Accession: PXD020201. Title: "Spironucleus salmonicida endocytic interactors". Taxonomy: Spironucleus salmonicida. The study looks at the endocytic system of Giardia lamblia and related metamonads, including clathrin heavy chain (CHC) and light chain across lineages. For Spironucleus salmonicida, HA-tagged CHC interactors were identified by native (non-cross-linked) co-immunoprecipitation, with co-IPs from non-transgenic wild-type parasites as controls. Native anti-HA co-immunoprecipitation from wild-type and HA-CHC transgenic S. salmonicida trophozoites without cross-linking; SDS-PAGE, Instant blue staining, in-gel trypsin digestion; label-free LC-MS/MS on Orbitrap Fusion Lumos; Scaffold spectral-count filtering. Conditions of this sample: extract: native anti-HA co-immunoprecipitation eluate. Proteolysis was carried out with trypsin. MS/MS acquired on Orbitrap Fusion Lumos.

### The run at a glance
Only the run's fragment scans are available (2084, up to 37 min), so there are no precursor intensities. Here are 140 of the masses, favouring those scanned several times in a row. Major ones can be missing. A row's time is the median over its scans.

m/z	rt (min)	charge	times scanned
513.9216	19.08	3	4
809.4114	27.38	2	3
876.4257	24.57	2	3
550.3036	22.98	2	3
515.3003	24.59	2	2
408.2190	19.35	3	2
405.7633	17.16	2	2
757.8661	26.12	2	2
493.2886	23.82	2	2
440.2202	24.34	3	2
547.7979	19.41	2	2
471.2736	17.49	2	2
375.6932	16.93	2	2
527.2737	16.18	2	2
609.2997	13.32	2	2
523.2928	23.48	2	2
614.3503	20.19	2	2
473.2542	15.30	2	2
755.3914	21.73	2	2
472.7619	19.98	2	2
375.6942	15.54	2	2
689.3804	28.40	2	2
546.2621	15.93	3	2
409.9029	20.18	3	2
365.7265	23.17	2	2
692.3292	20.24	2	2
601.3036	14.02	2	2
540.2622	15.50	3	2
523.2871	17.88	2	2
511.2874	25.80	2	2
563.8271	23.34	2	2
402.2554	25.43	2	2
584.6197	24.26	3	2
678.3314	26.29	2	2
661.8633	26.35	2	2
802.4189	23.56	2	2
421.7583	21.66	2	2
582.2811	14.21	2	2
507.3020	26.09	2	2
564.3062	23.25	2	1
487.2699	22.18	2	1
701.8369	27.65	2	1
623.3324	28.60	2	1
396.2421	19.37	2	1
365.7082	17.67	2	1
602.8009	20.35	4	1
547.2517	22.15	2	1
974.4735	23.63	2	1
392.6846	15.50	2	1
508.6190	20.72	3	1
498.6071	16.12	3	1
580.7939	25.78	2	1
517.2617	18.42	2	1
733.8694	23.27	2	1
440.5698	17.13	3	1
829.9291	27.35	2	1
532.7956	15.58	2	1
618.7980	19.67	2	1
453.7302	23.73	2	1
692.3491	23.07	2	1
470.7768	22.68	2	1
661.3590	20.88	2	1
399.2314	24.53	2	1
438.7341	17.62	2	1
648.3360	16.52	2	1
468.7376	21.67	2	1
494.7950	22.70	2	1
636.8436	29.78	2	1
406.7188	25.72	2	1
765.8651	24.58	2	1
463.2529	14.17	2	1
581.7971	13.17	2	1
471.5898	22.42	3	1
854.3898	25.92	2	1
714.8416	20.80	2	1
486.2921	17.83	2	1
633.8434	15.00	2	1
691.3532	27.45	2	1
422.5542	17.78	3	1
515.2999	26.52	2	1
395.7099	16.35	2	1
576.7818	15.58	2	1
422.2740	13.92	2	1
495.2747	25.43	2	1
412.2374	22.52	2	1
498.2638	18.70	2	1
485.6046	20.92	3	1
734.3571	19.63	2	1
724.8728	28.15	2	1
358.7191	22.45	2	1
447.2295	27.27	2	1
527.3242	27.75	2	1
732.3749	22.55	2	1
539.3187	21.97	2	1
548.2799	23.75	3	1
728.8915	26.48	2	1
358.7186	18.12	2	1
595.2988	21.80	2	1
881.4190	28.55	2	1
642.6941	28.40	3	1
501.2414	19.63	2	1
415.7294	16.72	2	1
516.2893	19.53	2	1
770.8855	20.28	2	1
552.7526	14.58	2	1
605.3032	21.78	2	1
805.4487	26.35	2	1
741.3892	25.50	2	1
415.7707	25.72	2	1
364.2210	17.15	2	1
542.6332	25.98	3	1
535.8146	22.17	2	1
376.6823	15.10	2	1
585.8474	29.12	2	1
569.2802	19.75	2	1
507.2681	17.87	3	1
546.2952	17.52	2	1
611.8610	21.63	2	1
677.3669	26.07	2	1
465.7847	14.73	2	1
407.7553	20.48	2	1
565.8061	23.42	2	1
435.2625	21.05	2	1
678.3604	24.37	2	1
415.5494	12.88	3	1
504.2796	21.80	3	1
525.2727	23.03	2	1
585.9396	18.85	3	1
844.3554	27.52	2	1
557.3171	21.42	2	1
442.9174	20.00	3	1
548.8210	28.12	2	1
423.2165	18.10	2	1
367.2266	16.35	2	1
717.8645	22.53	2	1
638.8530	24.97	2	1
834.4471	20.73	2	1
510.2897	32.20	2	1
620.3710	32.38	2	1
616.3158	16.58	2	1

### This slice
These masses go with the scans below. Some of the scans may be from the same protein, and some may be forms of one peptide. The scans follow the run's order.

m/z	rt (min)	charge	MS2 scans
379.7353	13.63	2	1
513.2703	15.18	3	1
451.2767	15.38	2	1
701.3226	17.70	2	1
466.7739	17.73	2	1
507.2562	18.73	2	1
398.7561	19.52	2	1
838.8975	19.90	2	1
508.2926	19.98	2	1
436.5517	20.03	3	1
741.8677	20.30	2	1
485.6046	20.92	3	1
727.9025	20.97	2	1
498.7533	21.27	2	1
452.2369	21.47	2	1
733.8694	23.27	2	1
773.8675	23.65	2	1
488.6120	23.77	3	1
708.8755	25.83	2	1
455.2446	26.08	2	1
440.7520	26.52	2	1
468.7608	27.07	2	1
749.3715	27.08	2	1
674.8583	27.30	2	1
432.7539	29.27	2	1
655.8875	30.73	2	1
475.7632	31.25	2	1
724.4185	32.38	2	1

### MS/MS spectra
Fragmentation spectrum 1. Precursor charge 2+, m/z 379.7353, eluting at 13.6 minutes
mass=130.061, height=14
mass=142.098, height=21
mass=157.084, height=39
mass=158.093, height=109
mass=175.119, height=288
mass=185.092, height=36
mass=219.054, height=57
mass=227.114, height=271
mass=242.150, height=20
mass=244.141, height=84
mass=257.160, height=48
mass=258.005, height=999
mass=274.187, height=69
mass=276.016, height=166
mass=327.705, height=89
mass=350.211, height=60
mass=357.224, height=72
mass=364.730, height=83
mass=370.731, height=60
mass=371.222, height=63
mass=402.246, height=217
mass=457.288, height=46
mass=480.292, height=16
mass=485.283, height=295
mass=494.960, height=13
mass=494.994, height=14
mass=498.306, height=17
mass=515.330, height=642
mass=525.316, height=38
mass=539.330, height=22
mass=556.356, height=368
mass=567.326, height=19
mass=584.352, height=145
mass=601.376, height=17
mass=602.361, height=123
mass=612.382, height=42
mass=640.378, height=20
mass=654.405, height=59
Peak identities: none made
Best candidate: no peptide assigned

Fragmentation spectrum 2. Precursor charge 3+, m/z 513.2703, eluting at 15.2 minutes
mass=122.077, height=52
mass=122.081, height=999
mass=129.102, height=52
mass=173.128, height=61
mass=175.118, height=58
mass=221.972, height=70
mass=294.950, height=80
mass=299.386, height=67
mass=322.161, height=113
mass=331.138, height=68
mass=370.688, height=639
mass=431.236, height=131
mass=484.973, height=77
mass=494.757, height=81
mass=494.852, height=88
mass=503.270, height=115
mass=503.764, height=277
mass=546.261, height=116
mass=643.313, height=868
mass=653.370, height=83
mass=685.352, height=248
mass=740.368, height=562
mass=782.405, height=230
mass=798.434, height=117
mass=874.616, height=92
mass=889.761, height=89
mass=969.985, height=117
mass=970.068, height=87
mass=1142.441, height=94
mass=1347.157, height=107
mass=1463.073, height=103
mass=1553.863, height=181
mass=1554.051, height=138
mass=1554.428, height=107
Peak identities: y1 (175.12) | y3 (431.24) | y4 (546.26) | y5 (643.31) | y5^2 (322.16) | y6 (740.37) | y6^2 (370.69) | b6 (685.35) | b7 (798.43)
Best candidate: IQDKEAIPPDQQR [99%]

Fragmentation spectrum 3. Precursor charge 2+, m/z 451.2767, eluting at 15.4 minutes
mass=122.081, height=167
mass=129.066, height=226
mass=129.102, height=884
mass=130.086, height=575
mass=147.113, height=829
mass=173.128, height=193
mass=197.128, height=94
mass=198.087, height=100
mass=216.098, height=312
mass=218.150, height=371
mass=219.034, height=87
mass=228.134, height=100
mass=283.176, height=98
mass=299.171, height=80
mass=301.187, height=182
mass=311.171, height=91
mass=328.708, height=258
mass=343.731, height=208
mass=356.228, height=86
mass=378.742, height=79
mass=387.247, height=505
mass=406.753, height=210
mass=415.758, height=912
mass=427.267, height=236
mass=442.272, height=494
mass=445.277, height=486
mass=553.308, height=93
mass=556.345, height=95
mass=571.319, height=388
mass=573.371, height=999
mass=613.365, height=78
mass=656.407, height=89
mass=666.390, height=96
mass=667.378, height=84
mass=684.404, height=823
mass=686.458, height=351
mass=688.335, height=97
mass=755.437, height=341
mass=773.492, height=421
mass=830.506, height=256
Peak identities: y1 (147.11) | y2 (218.15) | y4 (445.28) | y5 (573.37) | y6 (686.46) | y6^2 (343.73) | y7 (773.49) | y7^2 (387.25) | y8 (830.51) | y8^2 (415.76) | b2 (129.07) | b3 (216.10) | b6 (571.32) | b7 (684.40) | b8 (755.44) | y1-H2O (129.10) | y1-NH3 (130.09) | y4-H2O (427.27) | y5-NH3 (556.35) | y8-H2O^2 (406.75) | b3-H2O (198.09) | b4-H2O (311.17) | b6-H2O (553.31) | b7-H2O (666.39) | b7-NH3 (667.38) | a7 (656.41) | p-H2O^2 (442.27) | int NL (228.13) | int NLA (299.17) | int LKN (356.23)
Best candidate: AGSLKNLAK [99%]

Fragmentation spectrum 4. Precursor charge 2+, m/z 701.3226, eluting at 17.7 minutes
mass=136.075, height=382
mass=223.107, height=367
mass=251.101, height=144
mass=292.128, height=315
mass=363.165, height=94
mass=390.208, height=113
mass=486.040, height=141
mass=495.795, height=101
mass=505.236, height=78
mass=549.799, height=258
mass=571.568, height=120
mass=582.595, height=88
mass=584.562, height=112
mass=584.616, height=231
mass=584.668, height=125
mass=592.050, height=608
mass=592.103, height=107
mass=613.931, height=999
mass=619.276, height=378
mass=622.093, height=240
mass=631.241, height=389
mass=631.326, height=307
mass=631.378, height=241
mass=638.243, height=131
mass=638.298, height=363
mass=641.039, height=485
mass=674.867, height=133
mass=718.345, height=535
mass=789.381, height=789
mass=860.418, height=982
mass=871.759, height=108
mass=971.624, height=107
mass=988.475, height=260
Peak identities: y3 (390.21) | y4 (505.24) | y5 (619.28) | y6 (718.35) | y7 (789.38) | y8 (860.42) | y9 (988.48) | b2 (251.10) | a2 (223.11) | int YQ (292.13) | int YQA (363.17) | immonium Y (136.08)
Best candidate: SYYQAAVNDNTR [99%]

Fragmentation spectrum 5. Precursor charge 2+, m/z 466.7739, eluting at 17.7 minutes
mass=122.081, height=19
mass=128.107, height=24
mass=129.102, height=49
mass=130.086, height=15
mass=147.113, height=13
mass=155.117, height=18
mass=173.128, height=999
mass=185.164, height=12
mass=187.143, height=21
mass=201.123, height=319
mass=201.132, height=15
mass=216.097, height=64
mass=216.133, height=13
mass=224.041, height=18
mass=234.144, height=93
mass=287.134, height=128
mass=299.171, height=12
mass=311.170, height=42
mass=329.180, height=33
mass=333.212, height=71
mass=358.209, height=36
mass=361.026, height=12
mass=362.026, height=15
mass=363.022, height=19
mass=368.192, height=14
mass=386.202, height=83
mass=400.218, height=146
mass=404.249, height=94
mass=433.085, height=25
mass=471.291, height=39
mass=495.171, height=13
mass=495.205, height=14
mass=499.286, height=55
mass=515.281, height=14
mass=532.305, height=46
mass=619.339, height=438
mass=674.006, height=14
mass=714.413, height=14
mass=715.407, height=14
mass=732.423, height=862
Peak identities: y1 (147.11) | y2 (234.14) | y3 (333.21) | y4 (404.25) | y5 (532.31) | y6 (619.34) | y7 (732.42) | b2 (201.12) | y1-H2O (129.10) | y1-NH3 (130.09) | y2-H2O (216.13) | y5-NH3 (515.28) | y7-H2O (714.41) | a2 (173.13) | int SQ (216.10) | int SQA (287.13) | int QAV (299.17) | int ISQ-H2O (311.17) | int ISQ (329.18) | int SQAV (386.20) | int ISQA (400.22)
Best candidate: TVISQAVSK [99%]

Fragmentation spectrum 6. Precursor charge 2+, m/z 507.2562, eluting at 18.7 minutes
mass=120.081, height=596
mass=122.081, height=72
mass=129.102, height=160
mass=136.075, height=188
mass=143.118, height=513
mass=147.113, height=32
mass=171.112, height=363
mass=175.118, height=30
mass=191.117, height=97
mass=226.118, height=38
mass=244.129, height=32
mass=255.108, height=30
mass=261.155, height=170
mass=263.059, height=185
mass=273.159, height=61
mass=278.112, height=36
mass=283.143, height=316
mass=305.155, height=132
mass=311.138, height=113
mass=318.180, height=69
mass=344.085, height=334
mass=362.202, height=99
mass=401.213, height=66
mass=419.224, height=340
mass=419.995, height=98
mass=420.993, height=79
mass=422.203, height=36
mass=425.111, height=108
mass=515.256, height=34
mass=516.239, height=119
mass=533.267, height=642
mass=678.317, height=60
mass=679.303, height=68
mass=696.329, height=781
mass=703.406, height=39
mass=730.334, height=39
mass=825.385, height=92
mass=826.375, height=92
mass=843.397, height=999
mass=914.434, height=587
Peak identities: y1 (147.11) | y2 (261.16) | y3 (362.20) | y4 (419.22) | y5 (533.27) | y6 (696.33) | y7 (843.40) | y7^2 (422.20) | y8 (914.43) | b2 (171.11) | b3 (318.18) | y1-H2O (129.10) | y2-NH3 (244.13) | y4-H2O (401.21) | y5-H2O (515.26) | y5-NH3 (516.24) | y6-H2O (678.32) | y6-NH3 (679.30) | y7-H2O (825.39) | y7-NH3 (826.38) | a2 (143.12) | int YN (278.11) | int FY-CO (283.14) | int FY (311.14) | immonium F (120.08) | immonium Y (136.08)
Best candidate: VAFYNGTNK [99%]

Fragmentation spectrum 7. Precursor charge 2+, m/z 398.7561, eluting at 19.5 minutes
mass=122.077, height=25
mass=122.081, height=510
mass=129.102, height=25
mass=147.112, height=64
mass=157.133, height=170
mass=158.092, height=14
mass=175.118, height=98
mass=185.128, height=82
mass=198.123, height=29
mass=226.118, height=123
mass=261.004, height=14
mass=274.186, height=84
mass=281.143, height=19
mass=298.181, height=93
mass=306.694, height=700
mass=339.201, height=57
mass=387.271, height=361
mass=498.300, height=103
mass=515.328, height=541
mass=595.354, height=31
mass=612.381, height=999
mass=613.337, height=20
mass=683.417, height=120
Peak identities: y1 (175.12) | y2 (274.19) | y3 (387.27) | y4 (515.33) | y5 (612.38) | y5^2 (306.69) | y6 (683.42) | b2 (185.13) | y1-NH3 (158.09) | y4-NH3 (498.30) | y5-NH3 (595.35) | y5-NH3^2 (298.18) | a2 (157.13) | int PQ-CO (198.12) | int PQ (226.12) | int PQI (339.20)
Best candidate: IAPQIVR [99%]

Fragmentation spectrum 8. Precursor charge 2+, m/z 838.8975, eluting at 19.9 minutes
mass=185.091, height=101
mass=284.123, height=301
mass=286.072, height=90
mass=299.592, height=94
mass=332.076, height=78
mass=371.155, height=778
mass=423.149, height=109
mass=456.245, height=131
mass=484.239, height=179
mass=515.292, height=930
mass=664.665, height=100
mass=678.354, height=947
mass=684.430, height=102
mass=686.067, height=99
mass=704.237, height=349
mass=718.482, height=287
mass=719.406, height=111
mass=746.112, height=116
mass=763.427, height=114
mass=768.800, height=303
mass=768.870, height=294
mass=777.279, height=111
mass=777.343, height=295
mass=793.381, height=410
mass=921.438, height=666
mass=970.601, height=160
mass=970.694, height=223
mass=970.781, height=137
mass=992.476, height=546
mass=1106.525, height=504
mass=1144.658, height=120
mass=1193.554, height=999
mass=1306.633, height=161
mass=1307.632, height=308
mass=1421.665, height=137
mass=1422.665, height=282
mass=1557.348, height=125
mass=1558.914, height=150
Peak identities: y5 (515.29) | y6 (678.35) | y7 (793.38) | y8 (921.44) | y9 (992.48) | y10 (1106.53) | y11 (1193.55) | y12 (1306.63) | y13 (1421.67) | b2 (185.09) | b4 (371.16) | b5 (484.24) | a5 (456.25) | int PAD (284.12)
Best candidate: SPADLSNAQDYPAATR [99%]

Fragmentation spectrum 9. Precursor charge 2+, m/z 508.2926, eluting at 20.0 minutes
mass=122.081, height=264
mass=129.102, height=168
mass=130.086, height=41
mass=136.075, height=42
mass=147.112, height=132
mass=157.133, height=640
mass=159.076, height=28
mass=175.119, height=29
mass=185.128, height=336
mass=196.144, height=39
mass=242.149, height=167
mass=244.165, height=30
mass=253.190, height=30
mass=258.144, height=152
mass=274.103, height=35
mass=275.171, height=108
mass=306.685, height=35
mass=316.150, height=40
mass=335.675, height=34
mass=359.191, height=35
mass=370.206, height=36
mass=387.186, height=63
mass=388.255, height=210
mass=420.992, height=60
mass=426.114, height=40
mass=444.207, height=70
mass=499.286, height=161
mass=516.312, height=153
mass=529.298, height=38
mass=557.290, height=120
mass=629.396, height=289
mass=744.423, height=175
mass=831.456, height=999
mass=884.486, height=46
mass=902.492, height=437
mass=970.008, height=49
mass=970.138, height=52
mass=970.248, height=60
Peak identities: y1 (147.11) | y2 (275.17) | y3 (388.26) | y4 (516.31) | y5 (629.40) | y6 (744.42) | y7 (831.46) | y8 (902.49) | b2 (185.13) | b4 (387.19) | y1-H2O (129.10) | y1-NH3 (130.09) | y2-NH3 (258.14) | y5-NH3^2 (306.69) | y8-H2O (884.49) | a2 (157.13) | a3 (244.17) | a4 (359.19) | p-H2O^2 (499.29) | int AS (159.08) | int IQ (242.15) | int ASD (274.10) | int SDI (316.15) | int QLQ (370.21) | int SDIQ (444.21)
Best candidate: LASDIQLQK [99%]

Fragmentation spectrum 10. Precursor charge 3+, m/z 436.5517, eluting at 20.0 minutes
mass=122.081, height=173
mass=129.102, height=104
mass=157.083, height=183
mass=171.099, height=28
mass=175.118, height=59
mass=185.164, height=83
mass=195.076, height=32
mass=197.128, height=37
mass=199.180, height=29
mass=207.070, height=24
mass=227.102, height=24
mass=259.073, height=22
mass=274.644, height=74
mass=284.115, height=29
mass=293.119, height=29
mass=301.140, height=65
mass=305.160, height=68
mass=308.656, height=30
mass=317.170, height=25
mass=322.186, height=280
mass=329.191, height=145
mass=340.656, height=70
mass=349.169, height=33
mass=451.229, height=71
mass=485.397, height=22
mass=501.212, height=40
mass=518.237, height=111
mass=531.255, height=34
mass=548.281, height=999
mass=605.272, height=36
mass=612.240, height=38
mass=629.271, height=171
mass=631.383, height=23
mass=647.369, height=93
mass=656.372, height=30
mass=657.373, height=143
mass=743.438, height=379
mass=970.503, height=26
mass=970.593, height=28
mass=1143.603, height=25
Peak identities: y1 (175.12) | y2 (322.19) | y3 (451.23) | y4 (548.28) | y4^2 (274.64) | y2-NH3 (305.16) | y4-NH3 (531.26) | b2-H2O (259.07) | b4-H2O (501.21) | b5-H2O (629.27) | int PE (227.10) | int M(+15.99)KNQ (518.24)
Best candidate: EM(+15.99)KNQIPEFR [90%]

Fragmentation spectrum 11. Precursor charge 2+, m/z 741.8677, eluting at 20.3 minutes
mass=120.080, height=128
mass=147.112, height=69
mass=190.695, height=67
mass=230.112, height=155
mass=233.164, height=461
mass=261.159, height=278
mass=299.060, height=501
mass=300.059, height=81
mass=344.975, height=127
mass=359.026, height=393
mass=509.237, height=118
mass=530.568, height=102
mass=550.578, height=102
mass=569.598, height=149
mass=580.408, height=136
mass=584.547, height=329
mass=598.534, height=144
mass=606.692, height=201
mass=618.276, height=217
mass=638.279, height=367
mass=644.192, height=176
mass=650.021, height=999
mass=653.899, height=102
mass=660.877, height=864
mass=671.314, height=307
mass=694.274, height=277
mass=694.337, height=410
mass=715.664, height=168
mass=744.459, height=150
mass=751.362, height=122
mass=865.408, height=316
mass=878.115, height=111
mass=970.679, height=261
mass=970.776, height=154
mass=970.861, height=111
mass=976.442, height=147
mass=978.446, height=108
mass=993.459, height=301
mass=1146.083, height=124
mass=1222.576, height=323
Peak identities: y1 (147.11) | y4 (509.24) | y5 (638.28) | y6 (751.36) | y7 (865.41) | y8 (993.46) | y10 (1222.58) | b2 (261.16) | y8-NH3 (976.44) | a2 (233.16) | immonium F (120.08)
Best candidate: FLTQQNIETNM(+15.99)K [99%]

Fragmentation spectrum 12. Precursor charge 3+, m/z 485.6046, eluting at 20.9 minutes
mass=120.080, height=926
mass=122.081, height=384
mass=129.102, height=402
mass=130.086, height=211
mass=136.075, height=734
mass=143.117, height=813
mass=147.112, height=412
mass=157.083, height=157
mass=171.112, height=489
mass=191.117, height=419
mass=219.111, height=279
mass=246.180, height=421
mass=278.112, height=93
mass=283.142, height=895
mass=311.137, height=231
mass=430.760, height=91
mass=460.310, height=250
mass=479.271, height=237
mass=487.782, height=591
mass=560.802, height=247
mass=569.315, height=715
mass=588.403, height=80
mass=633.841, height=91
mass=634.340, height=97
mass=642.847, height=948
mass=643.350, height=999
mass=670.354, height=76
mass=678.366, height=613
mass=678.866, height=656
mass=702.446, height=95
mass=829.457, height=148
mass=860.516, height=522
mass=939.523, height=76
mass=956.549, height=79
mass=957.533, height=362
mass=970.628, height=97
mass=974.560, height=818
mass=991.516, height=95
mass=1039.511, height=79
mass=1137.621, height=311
Compared with scan 6, this peptide measures about 441.29 Da heavier. Recurring here: that scan's b2 and y1. Moved by the same mass, divided by the ion's charge: that scan's y2 to 702.45 (y6 here), y4 to 860.52 (y8 here), y5 to 974.56 (y9 here), y6 to 1137.62 (y10 here), y7^2 to 642.85 (y11^2 here).
Peak identities: y1 (147.11) | y2 (246.18) | y4 (460.31) | y5 (588.40) | y6 (702.45) | y8 (860.52) | y8^2 (430.76) | y9 (974.56) | y9^2 (487.78) | y10 (1137.62) | y10^2 (569.32) | y11^2 (642.85) | y12^2 (678.37) | b2 (171.11) | y1-H2O (129.10) | y1-NH3 (130.09) | y9-H2O (956.55) | y9-NH3 (957.53) | y9-NH3^2 (479.27) | y10-NH3^2 (560.80) | y11-H2O^2 (633.84) | y11-NH3^2 (634.34) | a2 (143.12) | int AF-CO (191.12) | int AF (219.11) | int YN (278.11) | int FY-CO (283.14) | int FY (311.14) | immonium F (120.08) | immonium Y (136.08) | y11^2 isotope (643.35) | y12^2 isotope (678.87)
Best candidate: VAFYNGTNKTIVK [99%]

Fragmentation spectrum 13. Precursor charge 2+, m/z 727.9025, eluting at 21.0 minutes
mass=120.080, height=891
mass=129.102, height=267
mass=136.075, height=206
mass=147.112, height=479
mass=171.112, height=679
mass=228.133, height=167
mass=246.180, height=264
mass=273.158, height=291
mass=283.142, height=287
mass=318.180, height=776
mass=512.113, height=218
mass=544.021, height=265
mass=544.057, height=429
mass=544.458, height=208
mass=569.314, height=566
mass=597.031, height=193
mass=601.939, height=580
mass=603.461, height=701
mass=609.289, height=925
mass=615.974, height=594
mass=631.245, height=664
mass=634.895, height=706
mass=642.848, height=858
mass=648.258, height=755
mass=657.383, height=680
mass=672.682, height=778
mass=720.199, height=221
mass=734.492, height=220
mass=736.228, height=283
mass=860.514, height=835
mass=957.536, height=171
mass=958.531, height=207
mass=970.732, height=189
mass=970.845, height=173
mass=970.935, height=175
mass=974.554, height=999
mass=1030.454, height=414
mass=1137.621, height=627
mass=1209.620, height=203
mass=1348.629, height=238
The same neutral mass as scan 12, in a different charge state and at about the same time. The peaks in common include scan 12's b2, y1, y2, y8, y9, y10, y10^2 and y11^2.
Peak identities: y1 (147.11) | y2 (246.18) | y8 (860.51) | y9 (974.55) | y10 (1137.62) | y10^2 (569.31) | y11^2 (642.85) | b2 (171.11) | b3 (318.18) | b11 (1209.62) | y1-H2O (129.10) | y9-NH3 (957.54) | immonium F (120.08) | immonium Y (136.08) | y9-NH3 isotope (958.53)
Best candidate: VAFYNGTNKTIVK [99%]

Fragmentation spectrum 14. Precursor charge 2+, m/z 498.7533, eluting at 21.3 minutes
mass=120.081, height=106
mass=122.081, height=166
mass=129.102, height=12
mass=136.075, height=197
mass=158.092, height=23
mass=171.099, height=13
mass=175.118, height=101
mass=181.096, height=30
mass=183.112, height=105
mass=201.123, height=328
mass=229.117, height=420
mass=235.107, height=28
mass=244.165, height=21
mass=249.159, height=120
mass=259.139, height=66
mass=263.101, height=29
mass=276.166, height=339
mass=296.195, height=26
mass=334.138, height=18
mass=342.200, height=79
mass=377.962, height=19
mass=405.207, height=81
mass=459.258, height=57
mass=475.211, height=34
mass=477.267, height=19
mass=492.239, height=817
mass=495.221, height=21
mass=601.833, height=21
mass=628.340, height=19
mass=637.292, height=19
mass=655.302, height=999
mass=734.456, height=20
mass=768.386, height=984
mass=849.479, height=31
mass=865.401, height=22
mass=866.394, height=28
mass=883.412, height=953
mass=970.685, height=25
Peak identities: y1 (175.12) | y2 (276.17) | y3 (405.21) | y4 (492.24) | y5 (655.30) | y6 (768.39) | y7 (883.41) | b2 (229.12) | b3 (342.20) | y1-NH3 (158.09) | y2-NH3 (259.14) | y4-NH3 (475.21) | y5-H2O (637.29) | y7-H2O (865.40) | a2 (201.12) | immonium Y (136.08)
Best candidate: IDLYSETR [99%]

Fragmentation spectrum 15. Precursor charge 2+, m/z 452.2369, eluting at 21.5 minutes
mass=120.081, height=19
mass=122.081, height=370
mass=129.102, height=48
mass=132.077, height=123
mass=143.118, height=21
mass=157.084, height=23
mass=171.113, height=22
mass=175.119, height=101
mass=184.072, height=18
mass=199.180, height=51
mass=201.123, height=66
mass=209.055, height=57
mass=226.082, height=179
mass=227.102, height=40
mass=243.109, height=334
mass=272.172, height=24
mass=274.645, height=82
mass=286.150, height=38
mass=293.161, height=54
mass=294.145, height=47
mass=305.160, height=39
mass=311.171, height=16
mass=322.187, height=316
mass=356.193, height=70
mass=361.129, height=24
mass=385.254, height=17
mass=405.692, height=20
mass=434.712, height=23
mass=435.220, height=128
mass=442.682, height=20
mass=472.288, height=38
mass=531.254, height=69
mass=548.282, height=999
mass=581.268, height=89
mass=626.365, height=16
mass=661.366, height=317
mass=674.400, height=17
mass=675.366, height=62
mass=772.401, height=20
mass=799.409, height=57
Against scan 10, this peptide measures about 404.17 Da lighter. Recurring here: that scan's y1, y2, y4 and y4^2.
Peak identities: y1 (175.12) | y2 (322.19) | y4 (548.28) | y4^2 (274.65) | y5 (661.37) | b2 (243.11) | b3 (356.19) | y2-NH3 (305.16) | y4-NH3 (531.25) | y6-NH3 (772.40) | b2-NH3 (226.08) | int PE (227.10) | immonium F (120.08)
Best candidate: NQIPEFR [95%]

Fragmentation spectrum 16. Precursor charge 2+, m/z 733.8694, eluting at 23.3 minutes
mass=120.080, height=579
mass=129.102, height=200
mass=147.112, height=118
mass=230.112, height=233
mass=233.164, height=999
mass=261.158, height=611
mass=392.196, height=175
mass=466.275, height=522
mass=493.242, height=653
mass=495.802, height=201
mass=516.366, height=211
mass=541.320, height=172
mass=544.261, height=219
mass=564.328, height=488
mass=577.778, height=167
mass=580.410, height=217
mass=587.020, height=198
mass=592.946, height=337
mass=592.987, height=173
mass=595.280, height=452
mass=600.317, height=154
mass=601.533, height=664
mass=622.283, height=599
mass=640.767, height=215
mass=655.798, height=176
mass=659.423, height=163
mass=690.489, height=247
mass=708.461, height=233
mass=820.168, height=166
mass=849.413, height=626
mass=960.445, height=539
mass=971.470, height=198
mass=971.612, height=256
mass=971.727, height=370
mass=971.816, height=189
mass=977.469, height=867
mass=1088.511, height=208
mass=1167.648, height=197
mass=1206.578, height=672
Compared with scan 11, the neutral mass is about 16.00 Da lighter. Recurring here: scan 11's b2 and y1. Moved by the same mass: that scan's y4 to 493.24, y5 to 622.28, y7 to 849.41, y8 to 977.47, y10 to 1206.58.
Peak identities: y1 (147.11) | y3 (392.20) | y4 (493.24) | y5 (622.28) | y7 (849.41) | y8 (977.47) | y10 (1206.58) | b2 (261.16) | y1-H2O (129.10) | y8-NH3 (960.45) | y9-NH3 (1088.51) | y9-H2O^2 (544.26) | y10-NH3^2 (595.28) | b5-H2O (600.32) | a2 (233.16) | int TQ (230.11) | immonium F (120.08)
Best candidate: FLTQQNIETNMK [99%]

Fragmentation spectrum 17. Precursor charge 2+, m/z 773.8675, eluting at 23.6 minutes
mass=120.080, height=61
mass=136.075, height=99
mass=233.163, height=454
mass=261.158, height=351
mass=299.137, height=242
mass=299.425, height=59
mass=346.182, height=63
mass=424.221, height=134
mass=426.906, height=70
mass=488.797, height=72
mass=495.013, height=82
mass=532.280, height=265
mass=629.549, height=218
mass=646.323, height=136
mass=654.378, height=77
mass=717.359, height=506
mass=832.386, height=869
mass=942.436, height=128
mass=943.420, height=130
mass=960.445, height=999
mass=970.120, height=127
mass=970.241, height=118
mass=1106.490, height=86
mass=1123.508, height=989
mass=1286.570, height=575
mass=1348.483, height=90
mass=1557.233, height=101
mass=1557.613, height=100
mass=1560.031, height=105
Peak identities: y3 (346.18) | y5 (532.28) | y6 (646.32) | y7 (717.36) | y8 (832.39) | y9 (960.45) | y10 (1123.51) | y11 (1286.57) | b2 (261.16) | b3 (424.22) | y9-H2O (942.44) | y9-NH3 (943.42) | y10-NH3 (1106.49) | a2 (233.16) | immonium F (120.08) | immonium Y (136.08)
Best candidate: FLYYQDANSVNGR [99%]

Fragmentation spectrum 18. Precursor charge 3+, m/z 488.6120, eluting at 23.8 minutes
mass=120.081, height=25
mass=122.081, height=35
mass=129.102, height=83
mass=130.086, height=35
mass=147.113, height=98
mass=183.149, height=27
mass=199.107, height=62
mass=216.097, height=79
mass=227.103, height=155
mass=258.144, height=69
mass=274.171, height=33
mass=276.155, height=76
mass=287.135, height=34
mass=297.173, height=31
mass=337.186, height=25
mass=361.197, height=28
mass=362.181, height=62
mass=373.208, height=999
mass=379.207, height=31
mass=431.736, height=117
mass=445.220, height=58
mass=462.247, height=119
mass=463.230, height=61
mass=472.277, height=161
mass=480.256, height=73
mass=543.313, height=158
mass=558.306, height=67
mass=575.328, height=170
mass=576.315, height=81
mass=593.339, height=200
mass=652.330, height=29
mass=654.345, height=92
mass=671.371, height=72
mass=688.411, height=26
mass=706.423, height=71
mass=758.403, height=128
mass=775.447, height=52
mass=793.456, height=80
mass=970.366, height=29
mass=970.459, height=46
Peak identities: y1 (147.11) | y2 (276.16) | y3 (373.21) | y4 (472.28) | y5 (543.31) | y6 (671.37) | y7 (758.40) | b3 (379.21) | b4 (480.26) | b5 (593.34) | b5^2 (297.17) | b6 (706.42) | b7 (793.46) | y1-H2O (129.10) | y1-NH3 (130.09) | y2-H2O (258.14) | y6-NH3 (654.35) | b3-H2O (361.20) | b3-NH3 (362.18) | b4-H2O (462.25) | b4-NH3 (463.23) | b5-H2O (575.33) | b5-NH3 (576.32) | b6-H2O (688.41) | b7-H2O (775.45) | int PE-CO (199.11) | int SQ (216.10) | int PE (227.10) | int SQA (287.14)
Best candidate: QLHTLLSQAVPEK [99%]

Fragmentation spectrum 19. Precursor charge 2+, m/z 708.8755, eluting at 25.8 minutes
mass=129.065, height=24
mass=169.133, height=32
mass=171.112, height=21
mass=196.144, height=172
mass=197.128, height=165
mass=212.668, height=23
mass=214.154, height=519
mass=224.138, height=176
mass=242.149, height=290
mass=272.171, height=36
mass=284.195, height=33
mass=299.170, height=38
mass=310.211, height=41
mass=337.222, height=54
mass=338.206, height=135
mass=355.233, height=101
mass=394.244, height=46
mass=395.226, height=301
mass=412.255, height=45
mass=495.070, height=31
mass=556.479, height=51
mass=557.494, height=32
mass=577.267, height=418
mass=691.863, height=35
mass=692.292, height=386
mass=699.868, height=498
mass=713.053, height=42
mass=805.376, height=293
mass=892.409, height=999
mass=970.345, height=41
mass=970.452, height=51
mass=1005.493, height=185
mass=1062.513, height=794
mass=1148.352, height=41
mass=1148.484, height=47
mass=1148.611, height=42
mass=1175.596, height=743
Peak identities: y5 (577.27) | y6 (692.29) | y7 (805.38) | y8 (892.41) | y9 (1005.49) | y10 (1062.51) | y11 (1175.60) | b2 (242.15) | b3 (355.23) | b4 (412.26) | b2-H2O (224.14) | b3-H2O (337.22) | b3-NH3 (338.21) | b4-H2O (394.24) | b4-NH3 (395.23) | a2 (214.15) | p-H2O^2 (699.87) | int IG (171.11) | int IIG (284.20)
Best candidate: QIIGLSIDSNNSR [99%]

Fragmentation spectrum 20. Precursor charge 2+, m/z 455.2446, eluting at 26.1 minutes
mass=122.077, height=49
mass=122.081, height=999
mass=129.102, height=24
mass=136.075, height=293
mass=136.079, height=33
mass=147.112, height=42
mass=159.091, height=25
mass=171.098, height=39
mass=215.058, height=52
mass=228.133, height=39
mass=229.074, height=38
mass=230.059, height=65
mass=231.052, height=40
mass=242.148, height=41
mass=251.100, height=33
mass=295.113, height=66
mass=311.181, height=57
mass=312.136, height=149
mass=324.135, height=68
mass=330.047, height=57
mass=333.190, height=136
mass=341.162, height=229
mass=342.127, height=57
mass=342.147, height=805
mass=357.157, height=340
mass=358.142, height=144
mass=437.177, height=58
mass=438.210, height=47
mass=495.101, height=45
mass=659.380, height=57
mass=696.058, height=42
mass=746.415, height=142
Peak identities: y1 (147.11) | y2 (333.19) | y5 (659.38) | y6 (746.42) | b2 (251.10) | y1-H2O (129.10) | immonium Y (136.08) | immonium W (159.09)
Best candidate: YSVNLWK [95%]

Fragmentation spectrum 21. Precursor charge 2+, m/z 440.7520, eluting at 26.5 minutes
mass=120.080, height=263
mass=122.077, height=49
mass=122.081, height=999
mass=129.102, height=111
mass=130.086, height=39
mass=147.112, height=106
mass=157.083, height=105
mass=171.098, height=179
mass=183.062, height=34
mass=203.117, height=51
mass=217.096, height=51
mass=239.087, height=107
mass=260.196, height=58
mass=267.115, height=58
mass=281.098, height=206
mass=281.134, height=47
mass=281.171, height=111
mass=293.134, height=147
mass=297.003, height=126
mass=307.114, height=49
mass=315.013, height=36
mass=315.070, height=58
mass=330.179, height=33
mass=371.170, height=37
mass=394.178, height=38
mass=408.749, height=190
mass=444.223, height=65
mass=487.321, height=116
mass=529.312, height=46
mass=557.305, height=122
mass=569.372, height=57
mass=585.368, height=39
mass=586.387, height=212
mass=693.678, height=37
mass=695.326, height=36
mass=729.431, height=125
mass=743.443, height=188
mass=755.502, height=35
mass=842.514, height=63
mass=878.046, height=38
Peak identities: y1 (147.11) | y2 (260.20) | y4 (487.32) | y5 (586.39) | b3 (394.18) | y1-H2O (129.10) | y1-NH3 (130.09) | b3-CH4SO (330.18) | b4-CH4SO (444.22) | b5-CH4SO (557.31) | a2 (267.12) | p-CH4SO^2 (408.75) | immonium F (120.08)
Best candidate: M(+15.99)FVNILK [98%]

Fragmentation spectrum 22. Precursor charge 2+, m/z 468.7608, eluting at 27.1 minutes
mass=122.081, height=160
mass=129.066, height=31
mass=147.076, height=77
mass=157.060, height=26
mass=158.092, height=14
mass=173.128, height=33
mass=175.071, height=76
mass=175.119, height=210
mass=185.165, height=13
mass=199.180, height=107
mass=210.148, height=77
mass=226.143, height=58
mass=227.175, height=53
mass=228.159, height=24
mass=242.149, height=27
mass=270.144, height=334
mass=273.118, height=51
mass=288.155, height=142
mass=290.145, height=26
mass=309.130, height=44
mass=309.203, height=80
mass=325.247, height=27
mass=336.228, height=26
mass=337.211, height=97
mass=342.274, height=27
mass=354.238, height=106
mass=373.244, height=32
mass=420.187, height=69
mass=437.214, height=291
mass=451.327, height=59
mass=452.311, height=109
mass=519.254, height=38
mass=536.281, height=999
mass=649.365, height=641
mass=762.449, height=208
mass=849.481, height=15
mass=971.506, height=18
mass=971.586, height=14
Peak identities: y1 (175.12) | y2 (290.15) | y3 (437.21) | y4 (536.28) | y5 (649.37) | y6 (762.45) | y7 (849.48) | b2 (175.07) | b3 (288.16) | y1-NH3 (158.09) | y2-NH3 (273.12) | y3-NH3 (420.19) | y4-NH3 (519.25) | b2-H2O (157.06) | b3-H2O (270.14) | a2 (147.08) | int LI-CO (199.18) | int LI (227.18)
Best candidate: SSLIVFDR [99%]

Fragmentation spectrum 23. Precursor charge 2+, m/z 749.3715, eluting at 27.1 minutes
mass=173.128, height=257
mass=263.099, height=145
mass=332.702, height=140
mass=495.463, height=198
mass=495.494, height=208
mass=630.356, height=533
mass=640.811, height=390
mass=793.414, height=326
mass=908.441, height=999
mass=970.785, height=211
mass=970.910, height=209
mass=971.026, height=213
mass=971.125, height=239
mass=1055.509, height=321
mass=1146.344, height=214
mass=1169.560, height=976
Peak identities: y5 (630.36) | y6 (793.41) | y7 (908.44) | y8 (1055.51) | y9 (1169.56) | a2 (173.13) | int FD (263.10)
Best candidate: SLQNFDYNEVIR [90%]

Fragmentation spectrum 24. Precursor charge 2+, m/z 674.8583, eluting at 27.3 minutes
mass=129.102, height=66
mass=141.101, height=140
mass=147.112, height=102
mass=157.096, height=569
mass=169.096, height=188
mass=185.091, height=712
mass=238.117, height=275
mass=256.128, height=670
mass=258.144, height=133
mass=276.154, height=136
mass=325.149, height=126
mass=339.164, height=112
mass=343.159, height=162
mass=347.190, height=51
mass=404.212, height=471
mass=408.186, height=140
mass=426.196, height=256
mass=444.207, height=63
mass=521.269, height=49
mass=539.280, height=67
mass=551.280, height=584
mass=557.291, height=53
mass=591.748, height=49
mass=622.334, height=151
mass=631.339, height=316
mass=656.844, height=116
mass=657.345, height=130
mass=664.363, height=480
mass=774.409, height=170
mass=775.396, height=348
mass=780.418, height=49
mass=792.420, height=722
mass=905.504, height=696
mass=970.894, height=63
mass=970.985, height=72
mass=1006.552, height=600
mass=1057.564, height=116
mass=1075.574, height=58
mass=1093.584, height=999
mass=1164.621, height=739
Peak identities: y1 (147.11) | y2 (276.15) | y3 (347.19) | y4 (404.21) | y5 (551.28) | y6 (664.36) | y7 (792.42) | y8 (905.50) | y9 (1006.55) | y10 (1093.58) | y11 (1164.62) | y12^2 (631.34) | b2 (185.09) | b3 (256.13) | b4 (343.16) | b5 (444.21) | b6 (557.29) | y1-H2O (129.10) | y2-H2O (258.14) | y7-H2O (774.41) | y7-NH3 (775.40) | y10-H2O (1075.57) | y12-H2O^2 (622.33) | b3-H2O (238.12) | b4-H2O (325.15) | b5-H2O (426.20) | b6-H2O (539.28) | b8-H2O (780.42) | a2 (157.10) | int PA-CO (141.10) | int PA (169.10)
Best candidate: SPASTIQLFGAEK [99%]

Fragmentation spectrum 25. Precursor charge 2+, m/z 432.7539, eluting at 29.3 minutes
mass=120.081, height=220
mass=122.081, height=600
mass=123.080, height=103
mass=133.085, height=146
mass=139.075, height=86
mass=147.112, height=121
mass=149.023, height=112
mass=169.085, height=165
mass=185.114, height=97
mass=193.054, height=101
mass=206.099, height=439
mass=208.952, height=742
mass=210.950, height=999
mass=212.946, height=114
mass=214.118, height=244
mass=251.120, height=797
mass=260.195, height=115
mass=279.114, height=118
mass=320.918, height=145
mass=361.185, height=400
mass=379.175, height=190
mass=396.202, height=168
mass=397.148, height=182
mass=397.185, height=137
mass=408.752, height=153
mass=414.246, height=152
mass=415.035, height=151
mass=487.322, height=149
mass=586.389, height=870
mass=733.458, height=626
Compared with scan 21, this peptide measures about 16.00 Da lighter. The peaks in common include that scan's y1, y2, y4 and y5.
Peak identities: y1 (147.11) | y2 (260.20) | y4 (487.32) | y5 (586.39) | y6 (733.46) | b2 (279.11) | a2 (251.12) | int FVN (361.19) | immonium F (120.08)
Best candidate: MFVNILK [98%]

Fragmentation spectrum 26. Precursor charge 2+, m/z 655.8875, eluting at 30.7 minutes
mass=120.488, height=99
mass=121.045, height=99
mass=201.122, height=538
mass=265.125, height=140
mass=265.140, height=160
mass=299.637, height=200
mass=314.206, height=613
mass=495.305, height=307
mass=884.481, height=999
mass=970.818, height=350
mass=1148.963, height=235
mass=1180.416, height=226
Peak identities: y8 (884.48) | b2 (201.12) | b3 (314.21)
Best candidate: SLLLPLGVNQEK [90%]

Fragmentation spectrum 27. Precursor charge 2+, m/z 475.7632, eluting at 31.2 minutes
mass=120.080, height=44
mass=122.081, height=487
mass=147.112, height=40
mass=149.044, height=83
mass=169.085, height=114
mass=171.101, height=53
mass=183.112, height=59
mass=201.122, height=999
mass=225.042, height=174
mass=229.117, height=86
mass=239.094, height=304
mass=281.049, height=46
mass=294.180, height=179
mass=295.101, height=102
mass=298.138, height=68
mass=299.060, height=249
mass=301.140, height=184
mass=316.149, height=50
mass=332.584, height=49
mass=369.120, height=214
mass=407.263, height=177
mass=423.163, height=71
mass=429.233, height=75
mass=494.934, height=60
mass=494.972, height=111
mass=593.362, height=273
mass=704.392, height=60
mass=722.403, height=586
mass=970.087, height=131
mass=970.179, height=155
Peak identities: y1 (147.11) | y2 (294.18) | y3 (407.26) | y5 (593.36) | y6 (722.40) | b2 (229.12) | y6-H2O (704.39) | a2 (201.12) | int ESV-H2O (298.14) | int ESV (316.15) | int LESV (429.23) | immonium F (120.08)
Best candidate: DLESVLFK [85%]

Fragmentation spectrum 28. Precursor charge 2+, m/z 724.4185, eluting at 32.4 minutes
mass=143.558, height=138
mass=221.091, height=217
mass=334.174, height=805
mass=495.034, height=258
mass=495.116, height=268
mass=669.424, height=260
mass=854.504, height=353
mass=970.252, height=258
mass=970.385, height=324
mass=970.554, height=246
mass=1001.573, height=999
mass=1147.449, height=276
Peak identities: y7 (669.42) | y9 (854.50) | y10 (1001.57) | b2 (221.09) | b3 (334.17)
Best candidate: YGLIFNAGPVVAVK [90%]

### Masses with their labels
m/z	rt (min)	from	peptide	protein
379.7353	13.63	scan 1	unknown	-
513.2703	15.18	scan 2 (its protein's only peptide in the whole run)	IQDKEAIPPDQQR	Ubiquitin-ribosomal protein L40 fusion protein (V6LTL1) (rests on one peptide)
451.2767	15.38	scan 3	AGSLKNLAK	Nop domain-containing protein (V6LVD8)
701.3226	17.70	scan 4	SYYQAAVNDNTR	Trichohyalin-plectin-homology domain-containing protein (V6LTF1)
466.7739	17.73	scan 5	TVISQAVSK	H(+)-transporting two-sector ATPase (V6LVP9)
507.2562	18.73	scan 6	VAFYNGTNK	Nop domain-containing protein (V6LVD8)
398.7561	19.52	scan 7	IAPQIVR	Trichohyalin-plectin-homology domain-containing protein (V6LTF1)
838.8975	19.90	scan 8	SPADLSNAQDYPAATR	Nop domain-containing protein (V6LVD8)
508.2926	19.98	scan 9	LASDIQLQK	Trichohyalin-plectin-homology domain-containing protein (V6LTF1)
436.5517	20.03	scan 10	EM(+15.99)KNQIPEFR	peptidylprolyl isomerase (V6LLK0)
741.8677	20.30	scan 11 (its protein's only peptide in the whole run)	FLTQQNIETNM(+15.99)K	CTP synthase (V6LKW5) (rests on one peptide)
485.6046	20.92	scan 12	VAFYNGTNKTIVK	Nop domain-containing protein (V6LVD8)
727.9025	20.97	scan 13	VAFYNGTNKTIVK	Nop domain-containing protein (V6LVD8)
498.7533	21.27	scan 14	IDLYSETR	Nop domain-containing protein (V6LVD8)
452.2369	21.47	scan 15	NQIPEFR	peptidylprolyl isomerase (V6LLK0)
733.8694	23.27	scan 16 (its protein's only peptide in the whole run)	FLTQQNIETNMK	CTP synthase (V6LKW5) (rests on one peptide)
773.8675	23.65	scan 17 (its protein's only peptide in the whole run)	FLYYQDANSVNGR	Kinase, CMGC CDK (V6LJW2) (rests on one peptide)
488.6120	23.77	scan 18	QLHTLLSQAVPEK	Nop domain-containing protein (V6LVD8)
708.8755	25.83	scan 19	QIIGLSIDSNNSR	peptidylprolyl isomerase (V6LLK0)
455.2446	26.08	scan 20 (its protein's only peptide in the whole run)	YSVNLWK	Serine/threonine-protein phosphatase (V6LKF3) (rests on one peptide)
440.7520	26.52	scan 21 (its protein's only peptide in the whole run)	M(+15.99)FVNILK	Uncharacterized protein (A0A9P8LZE8) (rests on one peptide)
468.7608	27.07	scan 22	SSLIVFDR	Nop domain-containing protein (V6LVD8)
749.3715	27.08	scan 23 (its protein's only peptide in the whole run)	SLQNFDYNEVIR	FHA domain-containing protein (V6LSC7) (rests on one peptide)
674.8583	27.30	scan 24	SPASTIQLFGAEK	Nop domain-containing protein (V6LVD8)
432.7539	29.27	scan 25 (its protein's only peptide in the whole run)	MFVNILK	Uncharacterized protein (A0A9P8LZE8) (rests on one peptide)
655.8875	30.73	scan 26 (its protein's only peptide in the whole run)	SLLLPLGVNQEK	Serine/threonine-protein phosphatase 2C (V6LYQ2) (rests on one peptide)
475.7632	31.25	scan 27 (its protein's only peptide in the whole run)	DLESVLFK	Uncharacterized protein (V6LFY5) (rests on one peptide)
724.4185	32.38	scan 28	YGLIFNAGPVVAVK	Nop domain-containing protein (V6LVD8)

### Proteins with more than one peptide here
- Scans 3, 6, 8, 12, 13, 14, 18, 22, 24 and 28: 9 peptides of Nop domain-containing protein (SS50377_11171, V6LVD8). These scans cover residues 19-34, 65-85, 305-326, 342-355, 377-384 and 400-412 of its 422 residues.
- Scans 4, 7 and 9: 3 peptides of Trichohyalin-plectin-homology domain-containing protein (SS50377_12923, V6LTF1). These scans cover residues 27-38, 50-56 and 251-259 of its 501 residues.
- Scans 10, 15 and 19: 3 peptides of peptidylprolyl isomerase (SS50377_14516, V6LLK0). These scans cover residues 36-48 and 192-201 of its 310 residues.